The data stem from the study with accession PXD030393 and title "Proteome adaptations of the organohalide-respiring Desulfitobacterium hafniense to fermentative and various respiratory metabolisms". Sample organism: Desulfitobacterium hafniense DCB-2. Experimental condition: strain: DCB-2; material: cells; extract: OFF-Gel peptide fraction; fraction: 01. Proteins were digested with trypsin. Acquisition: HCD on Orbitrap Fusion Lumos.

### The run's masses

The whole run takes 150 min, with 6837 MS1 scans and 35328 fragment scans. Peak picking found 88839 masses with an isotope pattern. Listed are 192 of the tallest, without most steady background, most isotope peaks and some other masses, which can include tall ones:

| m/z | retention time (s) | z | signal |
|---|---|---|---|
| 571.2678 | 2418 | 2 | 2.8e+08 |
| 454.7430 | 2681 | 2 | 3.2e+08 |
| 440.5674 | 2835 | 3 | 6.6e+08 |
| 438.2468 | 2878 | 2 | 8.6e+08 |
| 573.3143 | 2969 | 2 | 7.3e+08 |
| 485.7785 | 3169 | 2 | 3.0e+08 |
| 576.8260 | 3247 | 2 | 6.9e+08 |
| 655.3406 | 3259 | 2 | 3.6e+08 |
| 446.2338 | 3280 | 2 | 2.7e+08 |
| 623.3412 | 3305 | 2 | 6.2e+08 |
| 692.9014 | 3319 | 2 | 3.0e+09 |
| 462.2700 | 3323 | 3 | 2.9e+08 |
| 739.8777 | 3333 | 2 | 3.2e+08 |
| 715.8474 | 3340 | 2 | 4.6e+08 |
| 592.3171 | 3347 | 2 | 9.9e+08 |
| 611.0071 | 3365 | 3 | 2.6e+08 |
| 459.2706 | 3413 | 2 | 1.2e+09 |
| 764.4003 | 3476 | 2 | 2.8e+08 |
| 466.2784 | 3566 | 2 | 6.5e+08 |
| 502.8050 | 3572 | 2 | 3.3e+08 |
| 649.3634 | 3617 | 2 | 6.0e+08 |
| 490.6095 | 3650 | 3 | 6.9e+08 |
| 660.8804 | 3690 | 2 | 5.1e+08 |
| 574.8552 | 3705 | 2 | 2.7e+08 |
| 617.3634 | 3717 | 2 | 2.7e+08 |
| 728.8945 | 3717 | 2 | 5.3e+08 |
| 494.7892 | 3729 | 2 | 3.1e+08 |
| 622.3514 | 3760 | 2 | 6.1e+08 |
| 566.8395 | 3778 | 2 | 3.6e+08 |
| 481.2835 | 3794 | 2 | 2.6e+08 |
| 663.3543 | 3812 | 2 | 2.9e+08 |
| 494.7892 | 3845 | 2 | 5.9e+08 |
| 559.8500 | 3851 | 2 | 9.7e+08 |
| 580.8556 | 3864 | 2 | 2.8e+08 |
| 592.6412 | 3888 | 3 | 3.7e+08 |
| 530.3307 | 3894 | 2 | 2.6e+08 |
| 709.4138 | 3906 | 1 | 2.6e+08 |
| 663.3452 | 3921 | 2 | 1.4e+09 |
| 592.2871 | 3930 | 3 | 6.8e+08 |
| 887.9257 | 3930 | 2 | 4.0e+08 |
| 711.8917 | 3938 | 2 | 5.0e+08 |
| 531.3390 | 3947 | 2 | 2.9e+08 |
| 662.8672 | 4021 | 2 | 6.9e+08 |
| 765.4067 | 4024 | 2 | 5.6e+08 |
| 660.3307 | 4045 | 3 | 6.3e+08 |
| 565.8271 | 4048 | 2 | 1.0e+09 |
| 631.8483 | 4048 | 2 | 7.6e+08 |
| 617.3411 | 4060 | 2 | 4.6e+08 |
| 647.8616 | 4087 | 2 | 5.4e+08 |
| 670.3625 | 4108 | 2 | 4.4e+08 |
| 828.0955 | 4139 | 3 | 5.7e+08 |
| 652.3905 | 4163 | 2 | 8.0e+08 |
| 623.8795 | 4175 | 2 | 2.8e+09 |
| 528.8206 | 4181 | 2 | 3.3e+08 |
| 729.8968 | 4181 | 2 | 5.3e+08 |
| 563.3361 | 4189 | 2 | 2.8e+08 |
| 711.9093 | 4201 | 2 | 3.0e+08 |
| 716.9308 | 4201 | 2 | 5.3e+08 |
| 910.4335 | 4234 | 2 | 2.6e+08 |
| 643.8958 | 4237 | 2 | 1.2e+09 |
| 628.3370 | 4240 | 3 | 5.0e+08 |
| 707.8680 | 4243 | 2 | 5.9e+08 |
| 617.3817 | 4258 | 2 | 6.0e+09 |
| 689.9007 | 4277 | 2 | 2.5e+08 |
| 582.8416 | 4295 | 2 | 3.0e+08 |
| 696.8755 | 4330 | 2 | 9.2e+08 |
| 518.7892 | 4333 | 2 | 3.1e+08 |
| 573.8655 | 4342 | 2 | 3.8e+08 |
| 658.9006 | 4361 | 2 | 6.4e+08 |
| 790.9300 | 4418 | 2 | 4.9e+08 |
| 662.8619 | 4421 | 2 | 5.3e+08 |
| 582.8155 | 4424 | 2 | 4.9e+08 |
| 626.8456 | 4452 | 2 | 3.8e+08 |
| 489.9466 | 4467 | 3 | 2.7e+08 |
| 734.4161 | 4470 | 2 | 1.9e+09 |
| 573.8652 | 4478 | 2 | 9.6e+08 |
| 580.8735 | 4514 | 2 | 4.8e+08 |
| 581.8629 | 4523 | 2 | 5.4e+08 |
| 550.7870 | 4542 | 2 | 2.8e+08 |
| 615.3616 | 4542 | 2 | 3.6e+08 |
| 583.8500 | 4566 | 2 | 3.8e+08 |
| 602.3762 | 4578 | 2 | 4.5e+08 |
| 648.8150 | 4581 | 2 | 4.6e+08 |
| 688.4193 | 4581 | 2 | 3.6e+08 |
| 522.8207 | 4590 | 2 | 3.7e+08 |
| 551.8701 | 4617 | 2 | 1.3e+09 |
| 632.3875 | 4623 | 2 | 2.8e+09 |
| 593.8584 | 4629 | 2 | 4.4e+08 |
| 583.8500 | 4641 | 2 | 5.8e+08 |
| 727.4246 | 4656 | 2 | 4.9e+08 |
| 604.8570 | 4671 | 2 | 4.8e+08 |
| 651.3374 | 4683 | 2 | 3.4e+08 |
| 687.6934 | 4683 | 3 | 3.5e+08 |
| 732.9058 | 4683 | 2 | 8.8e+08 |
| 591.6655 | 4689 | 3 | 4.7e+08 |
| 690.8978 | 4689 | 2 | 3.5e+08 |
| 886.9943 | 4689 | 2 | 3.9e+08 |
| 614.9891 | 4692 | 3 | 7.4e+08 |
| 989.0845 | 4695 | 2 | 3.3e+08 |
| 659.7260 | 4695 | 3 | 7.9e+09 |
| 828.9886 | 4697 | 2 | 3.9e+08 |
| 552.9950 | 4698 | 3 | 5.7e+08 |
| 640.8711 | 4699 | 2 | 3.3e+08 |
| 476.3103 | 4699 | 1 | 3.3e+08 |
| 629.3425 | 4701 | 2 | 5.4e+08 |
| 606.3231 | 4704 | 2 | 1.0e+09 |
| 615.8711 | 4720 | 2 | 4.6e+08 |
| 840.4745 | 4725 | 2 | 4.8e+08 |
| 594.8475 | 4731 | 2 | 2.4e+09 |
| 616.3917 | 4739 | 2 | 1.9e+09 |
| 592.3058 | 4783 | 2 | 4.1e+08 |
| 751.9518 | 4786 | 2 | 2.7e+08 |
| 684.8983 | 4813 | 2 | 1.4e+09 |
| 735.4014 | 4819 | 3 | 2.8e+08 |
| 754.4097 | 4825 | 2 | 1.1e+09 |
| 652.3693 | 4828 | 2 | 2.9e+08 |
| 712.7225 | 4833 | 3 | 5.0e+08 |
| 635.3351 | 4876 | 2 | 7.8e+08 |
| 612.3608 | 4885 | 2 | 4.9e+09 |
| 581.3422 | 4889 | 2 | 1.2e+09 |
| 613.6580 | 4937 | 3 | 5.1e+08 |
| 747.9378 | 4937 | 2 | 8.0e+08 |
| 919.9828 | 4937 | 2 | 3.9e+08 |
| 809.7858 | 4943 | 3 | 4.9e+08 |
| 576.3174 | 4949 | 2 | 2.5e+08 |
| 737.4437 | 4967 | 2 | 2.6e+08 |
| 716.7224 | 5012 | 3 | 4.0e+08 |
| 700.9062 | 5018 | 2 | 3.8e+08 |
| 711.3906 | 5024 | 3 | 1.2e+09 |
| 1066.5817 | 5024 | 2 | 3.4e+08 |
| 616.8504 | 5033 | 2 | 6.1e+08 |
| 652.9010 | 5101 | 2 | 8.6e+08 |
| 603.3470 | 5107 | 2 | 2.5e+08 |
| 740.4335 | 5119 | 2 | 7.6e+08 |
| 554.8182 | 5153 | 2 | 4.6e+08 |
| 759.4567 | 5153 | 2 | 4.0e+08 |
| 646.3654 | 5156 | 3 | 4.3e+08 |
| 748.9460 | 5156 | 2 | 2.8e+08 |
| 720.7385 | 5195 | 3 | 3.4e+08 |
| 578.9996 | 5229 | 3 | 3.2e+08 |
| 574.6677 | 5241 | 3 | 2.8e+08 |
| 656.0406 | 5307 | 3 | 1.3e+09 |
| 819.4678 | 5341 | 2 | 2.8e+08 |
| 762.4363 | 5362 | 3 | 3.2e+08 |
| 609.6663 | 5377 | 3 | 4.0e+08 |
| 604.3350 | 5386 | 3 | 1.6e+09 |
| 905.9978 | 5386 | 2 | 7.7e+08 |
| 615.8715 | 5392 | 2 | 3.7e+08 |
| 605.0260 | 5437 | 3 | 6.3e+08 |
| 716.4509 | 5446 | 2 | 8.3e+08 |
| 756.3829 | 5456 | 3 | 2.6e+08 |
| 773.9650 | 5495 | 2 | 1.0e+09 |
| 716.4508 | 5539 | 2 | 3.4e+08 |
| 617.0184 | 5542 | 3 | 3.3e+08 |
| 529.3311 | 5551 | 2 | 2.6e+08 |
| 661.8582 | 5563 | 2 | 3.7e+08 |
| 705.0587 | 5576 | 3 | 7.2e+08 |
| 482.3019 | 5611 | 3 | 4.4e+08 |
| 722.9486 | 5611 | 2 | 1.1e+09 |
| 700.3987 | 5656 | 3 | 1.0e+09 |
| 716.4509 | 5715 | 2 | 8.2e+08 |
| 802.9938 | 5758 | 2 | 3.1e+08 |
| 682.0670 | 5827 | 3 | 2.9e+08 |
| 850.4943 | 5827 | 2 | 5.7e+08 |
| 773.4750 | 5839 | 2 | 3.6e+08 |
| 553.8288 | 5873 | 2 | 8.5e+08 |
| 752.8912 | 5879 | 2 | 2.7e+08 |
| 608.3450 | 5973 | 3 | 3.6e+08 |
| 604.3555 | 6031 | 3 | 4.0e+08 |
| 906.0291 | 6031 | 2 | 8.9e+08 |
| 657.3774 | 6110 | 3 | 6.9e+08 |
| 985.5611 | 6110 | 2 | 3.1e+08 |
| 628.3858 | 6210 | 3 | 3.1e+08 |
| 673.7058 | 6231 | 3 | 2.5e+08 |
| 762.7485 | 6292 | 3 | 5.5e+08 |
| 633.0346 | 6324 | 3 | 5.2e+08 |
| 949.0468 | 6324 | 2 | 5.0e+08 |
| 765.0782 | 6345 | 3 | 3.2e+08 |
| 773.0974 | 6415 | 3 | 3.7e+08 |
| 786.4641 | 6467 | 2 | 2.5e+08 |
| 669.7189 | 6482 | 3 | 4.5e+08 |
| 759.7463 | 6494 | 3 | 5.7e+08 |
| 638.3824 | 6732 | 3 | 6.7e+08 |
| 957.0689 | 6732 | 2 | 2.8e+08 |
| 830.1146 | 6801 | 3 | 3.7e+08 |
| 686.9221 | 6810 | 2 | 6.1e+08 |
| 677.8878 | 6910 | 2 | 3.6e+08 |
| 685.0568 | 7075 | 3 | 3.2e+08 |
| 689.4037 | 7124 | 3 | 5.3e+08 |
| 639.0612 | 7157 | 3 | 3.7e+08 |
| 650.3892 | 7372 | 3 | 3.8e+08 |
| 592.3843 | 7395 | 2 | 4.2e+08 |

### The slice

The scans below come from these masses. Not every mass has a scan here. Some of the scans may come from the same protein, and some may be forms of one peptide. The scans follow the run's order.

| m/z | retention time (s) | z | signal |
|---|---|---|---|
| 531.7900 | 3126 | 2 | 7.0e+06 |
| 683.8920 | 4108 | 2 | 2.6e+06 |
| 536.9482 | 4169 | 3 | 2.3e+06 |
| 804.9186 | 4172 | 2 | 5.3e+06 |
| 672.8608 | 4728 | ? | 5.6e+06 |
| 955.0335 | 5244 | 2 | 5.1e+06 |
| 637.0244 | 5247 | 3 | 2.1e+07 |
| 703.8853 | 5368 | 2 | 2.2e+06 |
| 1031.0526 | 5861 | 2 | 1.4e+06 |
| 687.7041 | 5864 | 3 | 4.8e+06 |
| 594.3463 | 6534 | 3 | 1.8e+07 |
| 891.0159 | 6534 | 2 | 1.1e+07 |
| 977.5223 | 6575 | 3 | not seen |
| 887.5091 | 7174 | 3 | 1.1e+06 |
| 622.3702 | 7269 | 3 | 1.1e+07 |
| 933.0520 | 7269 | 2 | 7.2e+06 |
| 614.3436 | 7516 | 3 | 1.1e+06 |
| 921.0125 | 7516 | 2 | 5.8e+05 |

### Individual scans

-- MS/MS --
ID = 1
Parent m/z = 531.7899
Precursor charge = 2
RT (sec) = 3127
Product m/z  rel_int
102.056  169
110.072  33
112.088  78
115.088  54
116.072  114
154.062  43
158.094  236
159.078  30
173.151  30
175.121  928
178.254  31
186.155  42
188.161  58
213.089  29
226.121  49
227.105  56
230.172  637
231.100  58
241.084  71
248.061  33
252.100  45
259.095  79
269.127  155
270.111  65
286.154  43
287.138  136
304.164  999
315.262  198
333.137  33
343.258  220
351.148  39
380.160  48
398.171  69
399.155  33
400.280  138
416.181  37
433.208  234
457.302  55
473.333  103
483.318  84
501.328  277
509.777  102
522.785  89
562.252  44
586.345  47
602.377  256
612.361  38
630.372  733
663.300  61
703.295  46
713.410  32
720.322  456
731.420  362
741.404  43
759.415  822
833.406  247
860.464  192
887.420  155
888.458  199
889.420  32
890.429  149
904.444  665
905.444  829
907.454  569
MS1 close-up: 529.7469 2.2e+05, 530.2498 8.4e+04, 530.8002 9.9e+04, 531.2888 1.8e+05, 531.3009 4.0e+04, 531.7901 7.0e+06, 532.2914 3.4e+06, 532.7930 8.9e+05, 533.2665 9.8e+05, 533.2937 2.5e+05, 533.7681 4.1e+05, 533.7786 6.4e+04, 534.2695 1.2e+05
Annotated peaks: y1 +R 175.121, y2 +E 304.164, y3 +E 433.208, y4 +E 562.252, y5 +T 663.300, y6 +G 720.322, b1 +(tmt)-L 343.258, b2 +G 400.280, b3 +T 501.328, b4 +E 630.372, b5 +E 759.415, b6 +E 888.458, y1-NH3 158.094, y2-H2O 286.154, y2-NH3 287.138, y3-NH3 416.181, y6-NH3 703.295, b3-H2O 483.318, b4-H2O 612.361, b5-H2O 741.404, a1 315.262, a3 473.333, a4 602.377, a5 731.420, a6 860.464, precursor-H2O²⁺ 522.785, int(GT) 159.078, int(TE-H2O) 213.089, int(TE) 231.100, int(EE-H2O) 241.084, int(EE) 259.095, immonium E 102.056, immonium R-NH3 112.088, cleaved tag 230.172
Candidates, best first: {"(tmt)-LGTEEER": "secure, 99%"}
Protein: Uncharacterized protein (Dhaf_2077, B8FRX6)

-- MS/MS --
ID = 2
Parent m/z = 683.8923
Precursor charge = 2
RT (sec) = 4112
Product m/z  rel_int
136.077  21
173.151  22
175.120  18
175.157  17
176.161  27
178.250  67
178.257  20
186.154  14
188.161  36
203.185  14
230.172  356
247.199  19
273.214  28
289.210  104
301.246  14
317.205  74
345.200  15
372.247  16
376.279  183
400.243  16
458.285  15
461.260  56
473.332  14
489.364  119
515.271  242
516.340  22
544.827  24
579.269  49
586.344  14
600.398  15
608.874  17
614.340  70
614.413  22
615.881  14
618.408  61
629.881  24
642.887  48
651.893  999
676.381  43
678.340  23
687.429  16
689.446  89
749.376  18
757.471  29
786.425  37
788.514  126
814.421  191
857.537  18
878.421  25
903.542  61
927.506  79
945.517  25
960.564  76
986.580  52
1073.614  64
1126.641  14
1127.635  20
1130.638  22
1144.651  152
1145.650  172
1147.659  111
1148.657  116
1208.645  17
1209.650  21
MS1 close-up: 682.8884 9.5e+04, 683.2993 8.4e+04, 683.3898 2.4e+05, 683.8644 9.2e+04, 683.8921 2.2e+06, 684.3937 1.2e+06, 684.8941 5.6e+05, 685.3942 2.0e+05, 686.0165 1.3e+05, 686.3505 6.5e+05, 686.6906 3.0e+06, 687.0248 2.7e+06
Annotated peaks: y1 +K(tmt) 376.279, y2 +I 489.364, y3 +E 618.408, y4 +A 689.446, y5 +V 788.514, y6 +D 903.542, b1 +(tmt)-S 317.205, b3 +M(ox)D 579.269, b4 +V 678.340, b5 +A 749.376, b6 +E 878.421, y3-H2O 600.398, y7-CH4SO 986.580, b2-CH4SO 400.243, b3-CH4SO 515.271, b4-CH4SO 614.340, b6-CH4SO 814.421, b7-CH4SO 927.506, a1 289.210, precursor-CH4SO²⁺ 651.893, cleaved tag 230.172
Candidates, best first: {"(tmt)-SM(ox)DVAEIK(tmt)": "secure, 99%"}
Protein: DNA polymerase beta domain protein region (Dhaf_3941, B8FSG7)

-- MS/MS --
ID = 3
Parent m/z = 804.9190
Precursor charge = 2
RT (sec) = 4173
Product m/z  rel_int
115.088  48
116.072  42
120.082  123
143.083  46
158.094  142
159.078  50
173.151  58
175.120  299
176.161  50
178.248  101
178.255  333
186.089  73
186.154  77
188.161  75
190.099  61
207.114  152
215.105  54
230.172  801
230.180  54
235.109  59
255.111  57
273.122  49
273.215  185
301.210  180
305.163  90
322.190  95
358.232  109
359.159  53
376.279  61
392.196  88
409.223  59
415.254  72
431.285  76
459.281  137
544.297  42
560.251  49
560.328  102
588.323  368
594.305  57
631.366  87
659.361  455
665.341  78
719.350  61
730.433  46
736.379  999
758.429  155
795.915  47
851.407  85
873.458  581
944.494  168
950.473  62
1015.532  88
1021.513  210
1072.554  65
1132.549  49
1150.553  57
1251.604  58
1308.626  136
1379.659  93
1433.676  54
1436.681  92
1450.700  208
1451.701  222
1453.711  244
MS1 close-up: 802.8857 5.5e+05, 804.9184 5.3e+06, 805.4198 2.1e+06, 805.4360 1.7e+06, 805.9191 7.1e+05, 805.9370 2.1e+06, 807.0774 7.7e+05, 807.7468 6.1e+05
Annotated peaks: y1 +R 175.120, y2 +F 322.190, y3 +S 409.223, y5 +GQ 594.305, y6 +A 665.341, y7 +A 736.379, y8 +D 851.407, y9 +V 950.473, y10 +A 1021.513, y11 +E 1150.553, y12 +T 1251.604, y13 +G 1308.626, b1 +(tmt)-A 301.210, b2 +G 358.232, b3 +T 459.281, b4 +E 588.323, b5 +A 659.361, b6 +V 758.429, b7 +D 873.458, b8 +A 944.494, b9 +A 1015.532, b10 +G 1072.554, y1-NH3 158.094, y2-NH3 305.163, y3-NH3 392.196, y7-NH3 719.350, y11-H2O 1132.549, a1 273.215, a3 431.285, a4 560.328, a5 631.366, a6 730.433, precursor-H2O²⁺ 795.915, int(AA-CO) 115.088, int(AA) 143.083, int(GT) 159.078, int(GQ) 186.089, int(SF-CO) 207.114, int(VD) 215.105, int(SF) 235.109, int(GQS-H2O) 255.111, int(GQS) 273.122, int(GTEA) 359.159, immonium F 120.082, cleaved tag 230.172
Candidates, best first: {"(tmt)-AGTEAVDAAGQSFR": "secure, 99%"}
Protein: Methyl-accepting chemotaxis sensory transducer (Dhaf_0529, B8FUV0)

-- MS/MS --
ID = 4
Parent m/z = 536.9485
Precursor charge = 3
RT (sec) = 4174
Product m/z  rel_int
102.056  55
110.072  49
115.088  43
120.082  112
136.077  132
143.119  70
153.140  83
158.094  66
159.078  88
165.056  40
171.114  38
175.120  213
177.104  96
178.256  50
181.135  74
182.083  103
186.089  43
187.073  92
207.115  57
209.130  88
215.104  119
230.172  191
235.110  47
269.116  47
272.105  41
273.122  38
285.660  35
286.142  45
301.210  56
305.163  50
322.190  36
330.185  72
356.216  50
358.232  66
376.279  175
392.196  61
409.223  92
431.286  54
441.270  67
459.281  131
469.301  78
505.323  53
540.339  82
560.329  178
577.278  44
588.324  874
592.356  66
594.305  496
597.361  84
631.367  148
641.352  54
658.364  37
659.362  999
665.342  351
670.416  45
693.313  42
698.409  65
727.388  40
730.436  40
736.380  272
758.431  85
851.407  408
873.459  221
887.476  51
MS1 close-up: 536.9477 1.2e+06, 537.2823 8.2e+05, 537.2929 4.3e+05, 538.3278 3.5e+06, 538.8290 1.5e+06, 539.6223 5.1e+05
The same neutral mass as scan 3, in a different charge state and at about the same time. Recurring here: scan 3's b7, y1, y2, y3, y5, y6, y7 and y8.
Annotated peaks: y1 +R 175.120, y2 +F 322.190, y3 +S 409.223, y5 +GQ 594.305, y6 +A 665.342, y7 +A 736.380, y8 +D 851.407, b1 +(tmt)-A 301.210, b2 +G 358.232, b3 +T 459.281, b4 +E 588.324, b5 +A 659.362, b6 +V 758.431, b7 +D 873.459, y1-NH3 158.094, y2-NH3 305.163, y3-NH3 392.196, y5-NH3 577.278, b3-H2O 441.270, b5-H2O 641.352, a3 431.286, a4 560.329, a5 631.367, a6 730.436, int(AV-CO) 143.119, int(GT) 159.078, int(AV) 171.114, int(GQ) 186.089, int(DA) 187.073, int(SF-CO) 207.115, int(VD) 215.104, int(SF) 235.110, int(GQS) 273.122, int(AVD) 286.142, immonium E 102.056, immonium F 120.082, cleaved tag 230.172
Candidates, best first: {"(tmt)-AGTEAVDAAGQSFR": "secure, 99%"}
Protein: Methyl-accepting chemotaxis sensory transducer (Dhaf_0529, B8FUV0)

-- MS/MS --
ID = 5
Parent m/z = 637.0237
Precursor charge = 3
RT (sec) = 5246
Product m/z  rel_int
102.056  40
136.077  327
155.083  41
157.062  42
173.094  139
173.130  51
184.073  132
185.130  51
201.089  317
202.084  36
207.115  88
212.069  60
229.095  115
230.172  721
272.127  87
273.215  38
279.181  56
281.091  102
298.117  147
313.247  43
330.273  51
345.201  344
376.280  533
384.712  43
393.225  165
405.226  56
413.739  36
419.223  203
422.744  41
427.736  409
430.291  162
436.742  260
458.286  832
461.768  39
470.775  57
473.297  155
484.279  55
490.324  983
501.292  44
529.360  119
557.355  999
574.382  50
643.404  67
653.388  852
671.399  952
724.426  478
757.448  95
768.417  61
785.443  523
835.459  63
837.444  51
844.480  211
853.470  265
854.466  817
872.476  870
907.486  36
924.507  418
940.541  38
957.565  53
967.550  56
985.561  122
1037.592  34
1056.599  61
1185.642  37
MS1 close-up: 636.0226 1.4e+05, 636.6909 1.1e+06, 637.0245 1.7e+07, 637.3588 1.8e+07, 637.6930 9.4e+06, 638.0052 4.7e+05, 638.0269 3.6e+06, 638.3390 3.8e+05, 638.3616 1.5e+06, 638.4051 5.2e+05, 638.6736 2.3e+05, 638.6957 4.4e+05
Annotated peaks: y1 +K(tmt) 376.280, y2 +N 490.324, y3 +Y 653.388, y4 +A 724.426, y5 +E 853.470, y6 +A 924.507, y7 +I 1037.592, b1 +(tmt)-D 345.201, b2 +L 458.286, b3 +V 557.355, b4 +N 671.399, b5 +N 785.443, b6 +S 872.476, b7 +I 985.561, b8 +A 1056.599, b9 +E 1185.642, y2-NH3 473.297, y5-H2O 835.459, y6-NH3 907.486, b5-NH3 768.417, b6-H2O 854.466, b7-H2O 967.550, a2 430.291, a3 529.360, a4 643.404, a5 757.448, a6 844.480, a7 957.565, int(AE-CO) 173.094, int(NS-H2O) 184.073, int(IA) 185.130, int(AE) 201.089, int(NS) 202.084, int(NN) 229.095, int(AEA) 272.127, immonium E 102.056, immonium Y 136.077, cleaved tag 230.172
Candidates, best first: {"(tmt)-DLVNNSIAEAYNK(tmt)": "secure, 99%"}
Protein: AAA ATPase (Dhaf_0648, B8FVS7)

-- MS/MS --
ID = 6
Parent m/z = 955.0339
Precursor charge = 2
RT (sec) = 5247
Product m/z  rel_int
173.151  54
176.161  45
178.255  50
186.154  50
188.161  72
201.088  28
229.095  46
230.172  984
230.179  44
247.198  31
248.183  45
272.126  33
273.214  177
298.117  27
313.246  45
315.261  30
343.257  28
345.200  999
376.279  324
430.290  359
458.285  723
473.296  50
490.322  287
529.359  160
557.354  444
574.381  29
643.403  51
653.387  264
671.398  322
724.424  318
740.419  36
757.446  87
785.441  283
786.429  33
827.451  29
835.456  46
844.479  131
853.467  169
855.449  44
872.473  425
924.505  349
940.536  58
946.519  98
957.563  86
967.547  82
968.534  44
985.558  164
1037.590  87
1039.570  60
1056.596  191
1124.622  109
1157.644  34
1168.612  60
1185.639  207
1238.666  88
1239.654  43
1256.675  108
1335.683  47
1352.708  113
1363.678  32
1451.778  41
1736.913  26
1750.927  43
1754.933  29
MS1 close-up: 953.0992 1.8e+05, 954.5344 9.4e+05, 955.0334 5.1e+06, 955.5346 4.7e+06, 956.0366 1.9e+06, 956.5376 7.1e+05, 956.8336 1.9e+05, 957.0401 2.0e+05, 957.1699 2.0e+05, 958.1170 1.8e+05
Same neutral mass as scan 5, at another charge and at about the same time. The peaks in common include scan 5's b9, y1, y2, y3, y4, y5, y6 and y7.
Annotated peaks: y1 +K(tmt) 376.279, y2 +N 490.322, y3 +Y 653.387, y4 +A 724.424, y5 +E 853.467, y6 +A 924.505, y7 +I 1037.590, y8 +S 1124.622, y9 +N 1238.666, y10 +N 1352.708, y11 +V 1451.778, b1 +(tmt)-D 345.200, b2 +L 458.285, b3 +V 557.354, b4 +N 671.398, b5 +N 785.441, b6 +S 872.473, b7 +I 985.558, b8 +A 1056.596, b9 +E 1185.639, b10 +A 1256.675, y2-NH3 473.296, y5-H2O 835.456, y10-NH3 1335.683, b6-NH3 855.449, b7-H2O 967.547, b7-NH3 968.534, b8-NH3 1039.570, b9-NH3 1168.612, b10-NH3 1239.654, a2 430.290, a3 529.359, a4 643.403, a5 757.446, a6 844.479, a7 957.563, a9 1157.644, precursor-NH3²⁺ 946.519, int(AE) 201.088, int(NN) 229.095, int(AEA) 272.126, cleaved tag 230.172
Candidates, best first: {"(tmt)-DLVNNSIAEAYNK(tmt)": "secure, 99%"}
Protein: AAA ATPase (Dhaf_0648, B8FVS7)

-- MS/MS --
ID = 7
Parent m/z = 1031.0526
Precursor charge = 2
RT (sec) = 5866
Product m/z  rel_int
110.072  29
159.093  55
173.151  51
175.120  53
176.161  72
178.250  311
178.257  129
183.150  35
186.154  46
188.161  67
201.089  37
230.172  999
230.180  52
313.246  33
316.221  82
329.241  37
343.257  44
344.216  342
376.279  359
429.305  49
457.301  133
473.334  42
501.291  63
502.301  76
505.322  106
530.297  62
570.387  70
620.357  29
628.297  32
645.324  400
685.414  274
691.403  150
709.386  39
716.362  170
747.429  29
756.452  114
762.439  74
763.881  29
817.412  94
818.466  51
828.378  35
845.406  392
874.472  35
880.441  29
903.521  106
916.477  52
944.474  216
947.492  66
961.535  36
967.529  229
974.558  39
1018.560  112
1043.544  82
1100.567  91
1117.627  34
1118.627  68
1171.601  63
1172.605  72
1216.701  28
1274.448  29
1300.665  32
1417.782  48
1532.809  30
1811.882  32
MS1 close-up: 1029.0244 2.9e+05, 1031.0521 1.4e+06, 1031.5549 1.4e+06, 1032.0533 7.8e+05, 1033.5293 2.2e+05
Annotated peaks: y1 +K(tmt) 376.279, y2 +E 505.322, y3 +W 691.403, y4 +A 762.439, y6 +AQ 961.535, y7 +G 1018.560, y8 +V 1117.627, y9 +V 1216.701, b1 +(tmt)-N 344.216, b2 +W 530.297, b3 +D 645.324, b4 +A 716.362, b5 +E 845.406, b6 +V 944.474, b7 +V 1043.544, b8 +G 1100.567, b9 +A 1171.601, b3-NH3 628.297, b5-NH3 828.378, a1 316.221, a2 502.301, a5 817.412, a6 916.477, int(AE) 201.089, immonium W 159.093, cleaved tag 230.172, b9 isotope 1172.605
Candidates, best first: {"(tmt)-NWDAEVVGAQAWEK(tmt)": "secure, 99%"}
Protein: AAA ATPase (Dhaf_0648, B8FVS7)

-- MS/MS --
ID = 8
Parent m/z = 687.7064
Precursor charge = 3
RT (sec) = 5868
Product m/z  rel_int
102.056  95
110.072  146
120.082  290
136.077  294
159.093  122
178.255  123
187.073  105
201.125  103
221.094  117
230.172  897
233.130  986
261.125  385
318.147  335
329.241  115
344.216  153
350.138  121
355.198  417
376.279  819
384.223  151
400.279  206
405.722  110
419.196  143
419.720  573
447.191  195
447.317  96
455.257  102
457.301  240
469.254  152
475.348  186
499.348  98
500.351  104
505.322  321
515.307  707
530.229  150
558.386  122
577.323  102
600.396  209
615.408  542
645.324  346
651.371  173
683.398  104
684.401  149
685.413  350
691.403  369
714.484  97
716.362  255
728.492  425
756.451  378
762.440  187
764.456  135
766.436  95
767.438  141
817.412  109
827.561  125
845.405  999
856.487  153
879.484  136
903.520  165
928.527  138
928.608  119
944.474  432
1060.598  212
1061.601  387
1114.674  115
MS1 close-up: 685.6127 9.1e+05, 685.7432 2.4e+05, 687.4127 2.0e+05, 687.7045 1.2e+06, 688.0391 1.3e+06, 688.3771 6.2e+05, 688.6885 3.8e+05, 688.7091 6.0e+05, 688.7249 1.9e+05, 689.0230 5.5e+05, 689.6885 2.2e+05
The same neutral mass as scan 7, in a different charge state and at about the same time. Shared peaks include scan 7's b3, b4, b5, b6, y1, y2, y3 and y4.
Annotated peaks: y1 +K(tmt) 376.279, y2 +E 505.322, y3 +W 691.403, y4 +A 762.440, b1 +(tmt)-N 344.216, b3 +WD 645.324, b4 +A 716.362, b5 +E 845.405, b6 +V 944.474, a5 817.412, immonium E 102.056, immonium W 159.093, cleaved tag 230.172
Candidates, best first: {"(tmt)-NWDAEVVGAQAWEK(tmt)": "secure, 99%"}
Protein: AAA ATPase (Dhaf_0648, B8FVS7)

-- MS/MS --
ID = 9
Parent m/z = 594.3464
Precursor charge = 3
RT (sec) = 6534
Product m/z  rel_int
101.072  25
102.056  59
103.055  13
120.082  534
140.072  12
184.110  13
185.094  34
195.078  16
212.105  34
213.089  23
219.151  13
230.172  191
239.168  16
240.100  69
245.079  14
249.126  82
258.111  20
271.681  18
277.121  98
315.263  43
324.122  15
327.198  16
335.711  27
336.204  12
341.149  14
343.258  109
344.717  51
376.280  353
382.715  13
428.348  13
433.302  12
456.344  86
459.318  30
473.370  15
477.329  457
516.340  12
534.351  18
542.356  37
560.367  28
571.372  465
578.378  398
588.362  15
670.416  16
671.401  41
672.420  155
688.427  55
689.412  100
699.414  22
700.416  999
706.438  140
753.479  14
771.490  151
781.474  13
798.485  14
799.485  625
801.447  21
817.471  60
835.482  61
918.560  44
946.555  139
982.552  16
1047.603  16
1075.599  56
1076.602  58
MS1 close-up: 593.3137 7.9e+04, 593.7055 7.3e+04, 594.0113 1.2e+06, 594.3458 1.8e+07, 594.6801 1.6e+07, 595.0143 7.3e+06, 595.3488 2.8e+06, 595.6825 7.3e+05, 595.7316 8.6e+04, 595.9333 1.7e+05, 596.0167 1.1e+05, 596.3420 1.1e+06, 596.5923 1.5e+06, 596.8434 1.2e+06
Annotated peaks: y1 +K(tmt) 376.280, y2 +T 477.329, y2²⁺ 239.168, y3 +T 578.378, y4 +Q 706.438, y5 +E 835.482, y6 +F 982.552, b1 +(tmt)-L 343.258, b2 +L 456.344, b3 +D 571.372, b4 +E 700.416, b5 +V 799.485, b6 +F 946.555, b7 +E 1075.599, y2-H2O 459.318, y3-H2O 560.367, y4-H2O 688.427, y4-NH3 689.412, y4-H2O²⁺ 344.717, y5-H2O 817.471, b5-H2O 781.474, a1 315.263, a2 428.348, a4 672.420, a5 771.490, a6 918.560, a7 1047.603, int(EQ-H2O) 240.100, int(DE) 245.079, int(FE-CO) 249.126, int(EQ) 258.111, int(FE) 277.121, immonium Q 101.072, immonium E 102.056, immonium F 120.082, cleaved tag 230.172, b7 isotope 1076.602
Candidates, best first: {"(tmt)-LLDEVFEQTTK(tmt)": "secure, 99%"}
Protein: AAA ATPase (Dhaf_0648, B8FVS7)

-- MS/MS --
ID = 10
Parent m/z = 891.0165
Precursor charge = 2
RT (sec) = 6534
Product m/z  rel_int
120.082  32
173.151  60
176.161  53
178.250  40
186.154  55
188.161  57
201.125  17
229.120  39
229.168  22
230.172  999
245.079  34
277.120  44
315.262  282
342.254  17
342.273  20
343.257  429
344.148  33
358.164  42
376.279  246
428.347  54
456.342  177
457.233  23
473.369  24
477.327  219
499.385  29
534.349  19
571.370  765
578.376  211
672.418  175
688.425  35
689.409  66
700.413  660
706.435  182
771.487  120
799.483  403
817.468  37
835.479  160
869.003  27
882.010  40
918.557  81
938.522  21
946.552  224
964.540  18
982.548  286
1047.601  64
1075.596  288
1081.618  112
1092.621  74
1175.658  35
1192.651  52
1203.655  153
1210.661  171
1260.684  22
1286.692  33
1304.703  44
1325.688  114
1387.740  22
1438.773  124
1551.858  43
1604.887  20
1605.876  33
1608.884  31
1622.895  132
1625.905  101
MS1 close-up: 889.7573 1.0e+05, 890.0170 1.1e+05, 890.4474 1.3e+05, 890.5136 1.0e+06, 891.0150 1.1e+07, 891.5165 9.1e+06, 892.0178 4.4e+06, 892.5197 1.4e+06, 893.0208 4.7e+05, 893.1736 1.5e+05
The same neutral mass as scan 9, at another charge and at about the same time. Recurring here: scan 9's b6, b7, y1, y2, y3, y4, y5 and y6.
Annotated peaks: y1 +K(tmt) 376.279, y2 +T 477.327, y3 +T 578.376, y4 +Q 706.435, y5 +E 835.479, y6 +F 982.548, y7 +V 1081.618, y8 +E 1210.661, y9 +D 1325.688, y10 +L 1438.773, b1 +(tmt)-L 343.257, b2 +L 456.342, b3 +D 571.370, b4 +E 700.413, b5 +V 799.483, b6 +F 946.552, b7 +E 1075.596, b8 +Q 1203.655, b9 +T 1304.703, y4-H2O 688.425, y4-NH3 689.409, y5-H2O 817.468, y6-H2O 964.540, y8-H2O 1192.651, b9-H2O 1286.692, b10-H2O 1387.740, a1 315.262, a2 428.347, a4 672.418, a5 771.487, a6 918.557, a7 1047.601, a8 1175.658, precursor-H2O²⁺ 882.010, int(LD-CO) 201.125, int(LD) 229.120, int(DE) 245.079, int(FE) 277.120, int(DEV) 344.148, int(LDE) 358.164, int(LDEV) 457.233, immonium F 120.082, cleaved tag 230.172
Candidates, best first: {"(tmt)-LLDEVFEQTTK(tmt)": "secure, 99%"}
Protein: AAA ATPase (Dhaf_0648, B8FVS7)

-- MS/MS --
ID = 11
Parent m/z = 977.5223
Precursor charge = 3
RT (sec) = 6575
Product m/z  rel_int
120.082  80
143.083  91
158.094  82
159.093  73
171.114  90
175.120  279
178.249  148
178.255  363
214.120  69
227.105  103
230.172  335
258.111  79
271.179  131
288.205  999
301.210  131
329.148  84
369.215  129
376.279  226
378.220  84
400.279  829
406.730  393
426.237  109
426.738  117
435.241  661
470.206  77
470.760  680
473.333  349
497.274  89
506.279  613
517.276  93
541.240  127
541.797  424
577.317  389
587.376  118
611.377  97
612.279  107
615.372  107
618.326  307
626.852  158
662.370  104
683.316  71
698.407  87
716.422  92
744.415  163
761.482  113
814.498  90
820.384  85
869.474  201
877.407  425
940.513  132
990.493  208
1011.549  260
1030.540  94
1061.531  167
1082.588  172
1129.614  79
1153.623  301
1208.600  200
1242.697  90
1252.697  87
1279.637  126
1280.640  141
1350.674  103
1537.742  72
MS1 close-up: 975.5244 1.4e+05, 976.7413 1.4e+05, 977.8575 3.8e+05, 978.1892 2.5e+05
Annotated peaks: y1 +K(tmt) 376.279, y2 +P 473.333, y3 +N 587.376, y5 +NI 814.498, b4 615.372, b5 +E 744.415, b8 +QGT 1030.540, b9 +V 1129.614, b10 +L 1242.697, a5 716.422, immonium F 120.082, immonium W 159.093, cleaved tag 230.172
Candidates, best first: {"(tmt)-NGTLEQGTVLFWDEPEANINPK(tmt)": "probable, 90%"}
Protein: AAA ATPase (Dhaf_0648, B8FVS7)

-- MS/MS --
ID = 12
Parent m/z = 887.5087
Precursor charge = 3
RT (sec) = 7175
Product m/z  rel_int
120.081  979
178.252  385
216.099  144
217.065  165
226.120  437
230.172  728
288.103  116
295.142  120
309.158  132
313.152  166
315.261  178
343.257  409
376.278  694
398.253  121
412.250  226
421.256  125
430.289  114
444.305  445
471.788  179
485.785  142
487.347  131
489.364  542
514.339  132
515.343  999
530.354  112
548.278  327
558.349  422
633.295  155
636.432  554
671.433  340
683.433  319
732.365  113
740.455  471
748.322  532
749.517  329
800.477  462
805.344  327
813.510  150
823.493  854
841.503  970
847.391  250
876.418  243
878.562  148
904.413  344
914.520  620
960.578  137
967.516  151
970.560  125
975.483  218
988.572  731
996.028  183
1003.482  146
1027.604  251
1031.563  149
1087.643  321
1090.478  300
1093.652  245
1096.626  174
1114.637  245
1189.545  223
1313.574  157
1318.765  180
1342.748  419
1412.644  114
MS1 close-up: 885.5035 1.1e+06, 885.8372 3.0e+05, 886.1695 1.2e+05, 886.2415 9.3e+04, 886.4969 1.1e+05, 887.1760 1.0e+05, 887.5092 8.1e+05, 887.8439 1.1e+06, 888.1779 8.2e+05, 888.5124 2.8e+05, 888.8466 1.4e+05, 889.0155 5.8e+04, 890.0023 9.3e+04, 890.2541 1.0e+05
Annotated peaks: y1 +K(tmt) 376.278, y2 +L 489.364, y3 +F 636.432, y4 +L 749.517, y5 +E 878.562, y7 +SQ 1093.652, y9 +PQ 1318.765, b1 +(tmt)-L 343.257, b2 +S 430.289, b3 +Q 558.349, b4 +L 671.433, b5 +E 800.477, b6 +N 914.520, b7 +L 1027.604, b8 +S 1114.637, b10 +LD 1342.748, b8-H2O 1096.626, a1 315.261, a3 530.354, int(PQS-H2O) 295.142, int(PQS) 313.152, immonium F 120.081, cleaved tag 230.172
Candidates, best first: {"(tmt)-LSQLENLSLDPQSQELFLK(tmt)": "secure, 99%"}
Protein: Methyl-accepting chemotaxis sensory transducer (Dhaf_0529, B8FUV0)

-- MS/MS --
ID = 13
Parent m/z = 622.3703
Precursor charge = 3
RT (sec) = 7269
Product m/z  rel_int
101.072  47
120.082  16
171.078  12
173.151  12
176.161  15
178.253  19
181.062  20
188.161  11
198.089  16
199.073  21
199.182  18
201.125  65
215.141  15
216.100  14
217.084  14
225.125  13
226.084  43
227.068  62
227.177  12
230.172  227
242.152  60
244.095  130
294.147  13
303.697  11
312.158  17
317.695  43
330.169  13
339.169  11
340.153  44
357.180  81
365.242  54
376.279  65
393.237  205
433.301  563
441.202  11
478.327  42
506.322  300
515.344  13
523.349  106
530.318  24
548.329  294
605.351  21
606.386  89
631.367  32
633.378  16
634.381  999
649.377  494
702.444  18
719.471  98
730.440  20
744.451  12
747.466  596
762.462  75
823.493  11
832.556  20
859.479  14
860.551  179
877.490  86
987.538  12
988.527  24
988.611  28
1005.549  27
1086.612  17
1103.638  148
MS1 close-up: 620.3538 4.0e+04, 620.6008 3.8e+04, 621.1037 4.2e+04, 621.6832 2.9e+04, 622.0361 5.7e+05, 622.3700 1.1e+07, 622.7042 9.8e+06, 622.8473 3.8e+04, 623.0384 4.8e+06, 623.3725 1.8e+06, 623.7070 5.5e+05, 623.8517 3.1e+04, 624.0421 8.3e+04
Annotated peaks: y1 +K(tmt) 376.279, y2 +G 433.301, y3 +D 548.329, y4 +T 649.377, y5 +I 762.462, y6 +D 877.490, y7 +Q 1005.549, b1 +(tmt)-Y 393.237, b2 +L 506.322, b3 +Q 634.381, b4 +I 747.466, b5 +L 860.551, b6 +Q 988.611, b7 +D 1103.638, y3-H2O 530.318, y4-H2O 631.367, y5-H2O 744.451, y6-H2O 859.479, y7-H2O 987.538, y7-NH3 988.527, b4-NH3 730.440, b7-NH3 1086.612, a1 365.242, a2 478.327, a3 606.386, a4 719.471, a5 832.556, int(TD-H2O) 199.073, int(IL-CO) 199.182, int(IT) 215.141, int(QD-CO) 216.100, int(TD) 217.084, int(IL) 227.177, int(LQ) 242.152, int(QD) 244.095, int(DIT-H2O) 312.158, int(DIT) 330.169, int(LQD) 357.180, immonium Q 101.072, cleaved tag 230.172
Candidates, best first: {"(tmt)-YLQILQDITDGK(tmt)": "secure, 99%"}
Protein: AAA ATPase (Dhaf_0648, B8FVS7)

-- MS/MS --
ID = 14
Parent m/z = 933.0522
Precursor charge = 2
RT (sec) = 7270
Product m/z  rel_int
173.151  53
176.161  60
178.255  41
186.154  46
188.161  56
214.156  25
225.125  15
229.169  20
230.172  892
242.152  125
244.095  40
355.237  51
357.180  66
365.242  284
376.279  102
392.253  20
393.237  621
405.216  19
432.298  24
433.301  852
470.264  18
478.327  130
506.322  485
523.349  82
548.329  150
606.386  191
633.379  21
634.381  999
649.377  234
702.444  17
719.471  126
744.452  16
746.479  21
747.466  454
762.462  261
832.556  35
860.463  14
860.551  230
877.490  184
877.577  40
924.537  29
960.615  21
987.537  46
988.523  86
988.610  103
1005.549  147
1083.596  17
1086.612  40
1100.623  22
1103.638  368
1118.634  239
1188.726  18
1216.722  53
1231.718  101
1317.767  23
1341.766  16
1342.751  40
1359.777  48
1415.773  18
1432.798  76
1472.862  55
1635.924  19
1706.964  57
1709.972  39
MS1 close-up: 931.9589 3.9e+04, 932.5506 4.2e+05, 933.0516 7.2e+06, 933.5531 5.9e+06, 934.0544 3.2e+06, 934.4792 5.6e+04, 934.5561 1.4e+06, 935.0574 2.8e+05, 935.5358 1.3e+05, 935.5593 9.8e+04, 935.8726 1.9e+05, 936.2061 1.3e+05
The same neutral mass as scan 13, in a different charge state and at about the same time. Shared peaks include scan 13's b7, y1, y2, y3, y4, y5, y6 and y7.
Annotated peaks: y1 +K(tmt) 376.279, y2 +G 433.301, y3 +D 548.329, y4 +T 649.377, y5 +I 762.462, y6 +D 877.490, y7 +Q 1005.549, y8 +L 1118.634, y9 +I 1231.718, y10 +Q 1359.777, y11 +L 1472.862, b1 +(tmt)-Y 393.237, b2 +L 506.322, b3 +Q 634.381, b4 +I 747.466, b5 +L 860.551, b6 +Q 988.610, b7 +D 1103.638, b8 +I 1216.722, b9 +T 1317.767, b10 +D 1432.798, y5-H2O 744.452, y6-NH3 860.463, y7-H2O 987.537, y7-NH3 988.523, y8-H2O 1100.623, y10-H2O 1341.766, y10-NH3 1342.751, b7-NH3 1086.612, b10-NH3 1415.773, a1 365.242, a2 478.327, a3 606.386, a4 719.471, a5 832.556, a6 960.615, a8 1188.726, precursor-NH3²⁺ 924.537, int(LQ-CO) 214.156, int(LQ) 242.152, int(QD) 244.095, int(LQI) 355.237, int(LQD) 357.180, int(ILQD) 470.264, cleaved tag 230.172
Candidates, best first: {"(tmt)-YLQILQDITDGK(tmt)": "secure, 99%"}
Protein: AAA ATPase (Dhaf_0648, B8FVS7)

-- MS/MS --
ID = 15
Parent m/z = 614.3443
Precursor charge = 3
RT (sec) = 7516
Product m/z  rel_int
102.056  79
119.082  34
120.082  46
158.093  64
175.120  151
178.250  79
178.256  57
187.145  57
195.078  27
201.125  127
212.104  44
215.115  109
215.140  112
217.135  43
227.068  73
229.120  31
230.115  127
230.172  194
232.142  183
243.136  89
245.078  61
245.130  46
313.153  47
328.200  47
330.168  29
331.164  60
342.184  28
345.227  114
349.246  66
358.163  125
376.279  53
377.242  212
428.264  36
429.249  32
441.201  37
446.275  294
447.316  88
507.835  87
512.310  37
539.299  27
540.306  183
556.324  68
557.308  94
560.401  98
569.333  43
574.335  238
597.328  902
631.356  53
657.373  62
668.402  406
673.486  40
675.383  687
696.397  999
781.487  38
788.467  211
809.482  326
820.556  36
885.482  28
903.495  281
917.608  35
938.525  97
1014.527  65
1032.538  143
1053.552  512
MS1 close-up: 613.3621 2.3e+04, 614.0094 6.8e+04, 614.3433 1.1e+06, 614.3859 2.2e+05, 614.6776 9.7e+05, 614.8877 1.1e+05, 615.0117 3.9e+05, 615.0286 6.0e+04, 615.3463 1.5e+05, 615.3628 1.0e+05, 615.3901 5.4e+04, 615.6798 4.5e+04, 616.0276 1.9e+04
Annotated peaks: y1 +R 175.120, y2 +G 232.142, y3 +L 345.227, y4 +T 446.275, y5 +Q 574.335, y6 +T 675.383, y7 +I 788.467, y8 +D 903.495, y9 +E 1032.538, b1 +(tmt)-F 377.242, b2 +Y 540.306, b3 +G 597.328, b4 +V 696.397, b5 +L 809.482, b6 +E 938.525, b7 +D 1053.552, y1-NH3 158.093, y2-NH3 215.115, y3-NH3 328.200, y4-H2O 428.264, y4-NH3 429.249, y5-H2O 556.324, y5-NH3 557.308, y6-H2O 657.373, y8-H2O 885.482, y9-H2O 1014.527, a1 349.246, a2 512.310, a3 569.333, a4 668.402, a5 781.487, int(IT-CO) 187.145, int(DI-CO) 201.125, int(TQ-H2O) 212.104, int(IT) 215.140, int(ED-H2O) 227.068, int(DI) 229.120, int(TQ) 230.115, int(LE) 243.136, int(ED) 245.078, int(TQT-H2O) 313.153, int(DIT) 330.168, int(TQT) 331.164, int(LED) 358.163, immonium E 102.056, immonium F 120.082, cleaved tag 230.172
Candidates, best first: {"(tmt)-FYGVLEDITQTLGR": "secure, 99%"}
Protein: DNA polymerase beta domain protein region (Dhaf_3941, B8FSG7)

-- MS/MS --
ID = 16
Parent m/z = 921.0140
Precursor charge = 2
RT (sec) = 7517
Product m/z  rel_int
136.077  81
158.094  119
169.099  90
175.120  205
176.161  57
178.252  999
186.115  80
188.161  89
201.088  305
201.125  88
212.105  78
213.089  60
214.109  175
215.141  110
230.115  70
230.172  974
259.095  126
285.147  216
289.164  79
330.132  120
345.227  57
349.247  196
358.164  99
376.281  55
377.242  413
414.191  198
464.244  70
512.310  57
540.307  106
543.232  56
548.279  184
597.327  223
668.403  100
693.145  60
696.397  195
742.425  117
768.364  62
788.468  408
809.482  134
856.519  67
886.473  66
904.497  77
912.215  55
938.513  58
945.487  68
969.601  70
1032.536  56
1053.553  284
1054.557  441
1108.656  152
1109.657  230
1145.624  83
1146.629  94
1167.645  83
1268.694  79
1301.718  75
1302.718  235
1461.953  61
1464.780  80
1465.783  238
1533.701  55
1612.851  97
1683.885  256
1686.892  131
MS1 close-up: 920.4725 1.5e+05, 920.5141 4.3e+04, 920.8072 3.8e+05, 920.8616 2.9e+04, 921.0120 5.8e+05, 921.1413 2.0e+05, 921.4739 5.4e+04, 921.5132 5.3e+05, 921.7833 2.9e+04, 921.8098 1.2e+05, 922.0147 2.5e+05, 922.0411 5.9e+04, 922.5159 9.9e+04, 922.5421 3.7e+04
The same neutral mass as scan 15, in a different charge state and at about the same time. Recurring here: scan 15's b3, b4, b5, b7, y1, y3, y7 and y9.
Annotated peaks: y1 +R 175.120, y3 +LG 345.227, y7 788.468, y9 +ED 1032.536, y10 +L 1145.624, y12 +GV 1301.718, y13 +Y 1464.780, b1 +(tmt)-F 377.242, b2 +Y 540.307, b3 +G 597.327, b4 +V 696.397, b5 +L 809.482, b7 +ED 1053.553, y1-NH3 158.094, y8-NH3 886.473, a1 349.247, a2 512.310, a4 668.403, int(LED) 358.164, immonium Y 136.077, cleaved tag 230.172, y10 isotope 1146.629
Candidates, best first: {"(tmt)-FYGVLEDITQTLGR": "secure, 99%"}
Protein: DNA polymerase beta domain protein region (Dhaf_3941, B8FSG7)

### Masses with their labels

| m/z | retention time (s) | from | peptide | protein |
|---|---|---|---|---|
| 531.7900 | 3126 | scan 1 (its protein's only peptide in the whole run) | (tmt)-LGTEEER | Uncharacterized protein (B8FRX6) (rests on one peptide) |
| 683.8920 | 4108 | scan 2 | (tmt)-SM(ox)DVAEIK(tmt) | DNA polymerase beta domain protein region (B8FSG7) |
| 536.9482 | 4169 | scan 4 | (tmt)-AGTEAVDAAGQSFR | Methyl-accepting chemotaxis sensory transducer (B8FUV0) |
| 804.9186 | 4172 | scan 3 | (tmt)-AGTEAVDAAGQSFR | Methyl-accepting chemotaxis sensory transducer (B8FUV0) |
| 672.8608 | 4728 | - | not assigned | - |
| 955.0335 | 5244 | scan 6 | (tmt)-DLVNNSIAEAYNK(tmt) | AAA ATPase (B8FVS7) |
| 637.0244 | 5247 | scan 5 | (tmt)-DLVNNSIAEAYNK(tmt) | AAA ATPase (B8FVS7) |
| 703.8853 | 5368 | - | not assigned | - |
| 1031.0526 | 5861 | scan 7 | (tmt)-NWDAEVVGAQAWEK(tmt) | AAA ATPase (B8FVS7) |
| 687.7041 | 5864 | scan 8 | (tmt)-NWDAEVVGAQAWEK(tmt) | AAA ATPase (B8FVS7) |
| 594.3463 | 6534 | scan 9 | (tmt)-LLDEVFEQTTK(tmt) | AAA ATPase (B8FVS7) |
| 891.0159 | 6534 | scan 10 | (tmt)-LLDEVFEQTTK(tmt) | AAA ATPase (B8FVS7) |
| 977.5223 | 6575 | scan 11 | (tmt)-NGTLEQGTVLFWDEPEANINPK(tmt) | AAA ATPase (B8FVS7) |
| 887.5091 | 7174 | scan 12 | (tmt)-LSQLENLSLDPQSQELFLK(tmt) | Methyl-accepting chemotaxis sensory transducer (B8FUV0) |
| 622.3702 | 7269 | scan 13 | (tmt)-YLQILQDITDGK(tmt) | AAA ATPase (B8FVS7) |
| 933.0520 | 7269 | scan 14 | (tmt)-YLQILQDITDGK(tmt) | AAA ATPase (B8FVS7) |
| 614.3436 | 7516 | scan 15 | (tmt)-FYGVLEDITQTLGR | DNA polymerase beta domain protein region (B8FSG7) |
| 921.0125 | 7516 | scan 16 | (tmt)-FYGVLEDITQTLGR | DNA polymerase beta domain protein region (B8FSG7) |

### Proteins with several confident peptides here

- Scans 2, 15 and 16: 2 peptides of DNA polymerase beta domain protein region (Dhaf_3941, B8FSG7). These scans cover residues 2-9 and 56-69 of its 99 residues.
- Scans 3, 4 and 12: 2 peptides of Methyl-accepting chemotaxis sensory transducer (Dhaf_0529, B8FUV0). These scans cover residues 100-118 and 472-485 of its 573 residues.
- Scans 5, 6, 7, 8, 9, 10, 11, 13 and 14: 5 peptides of AAA ATPase (Dhaf_0648, B8FVS7). These scans cover residues 108-121, 181-192, 231-252 and 316-339 of its 340 residues.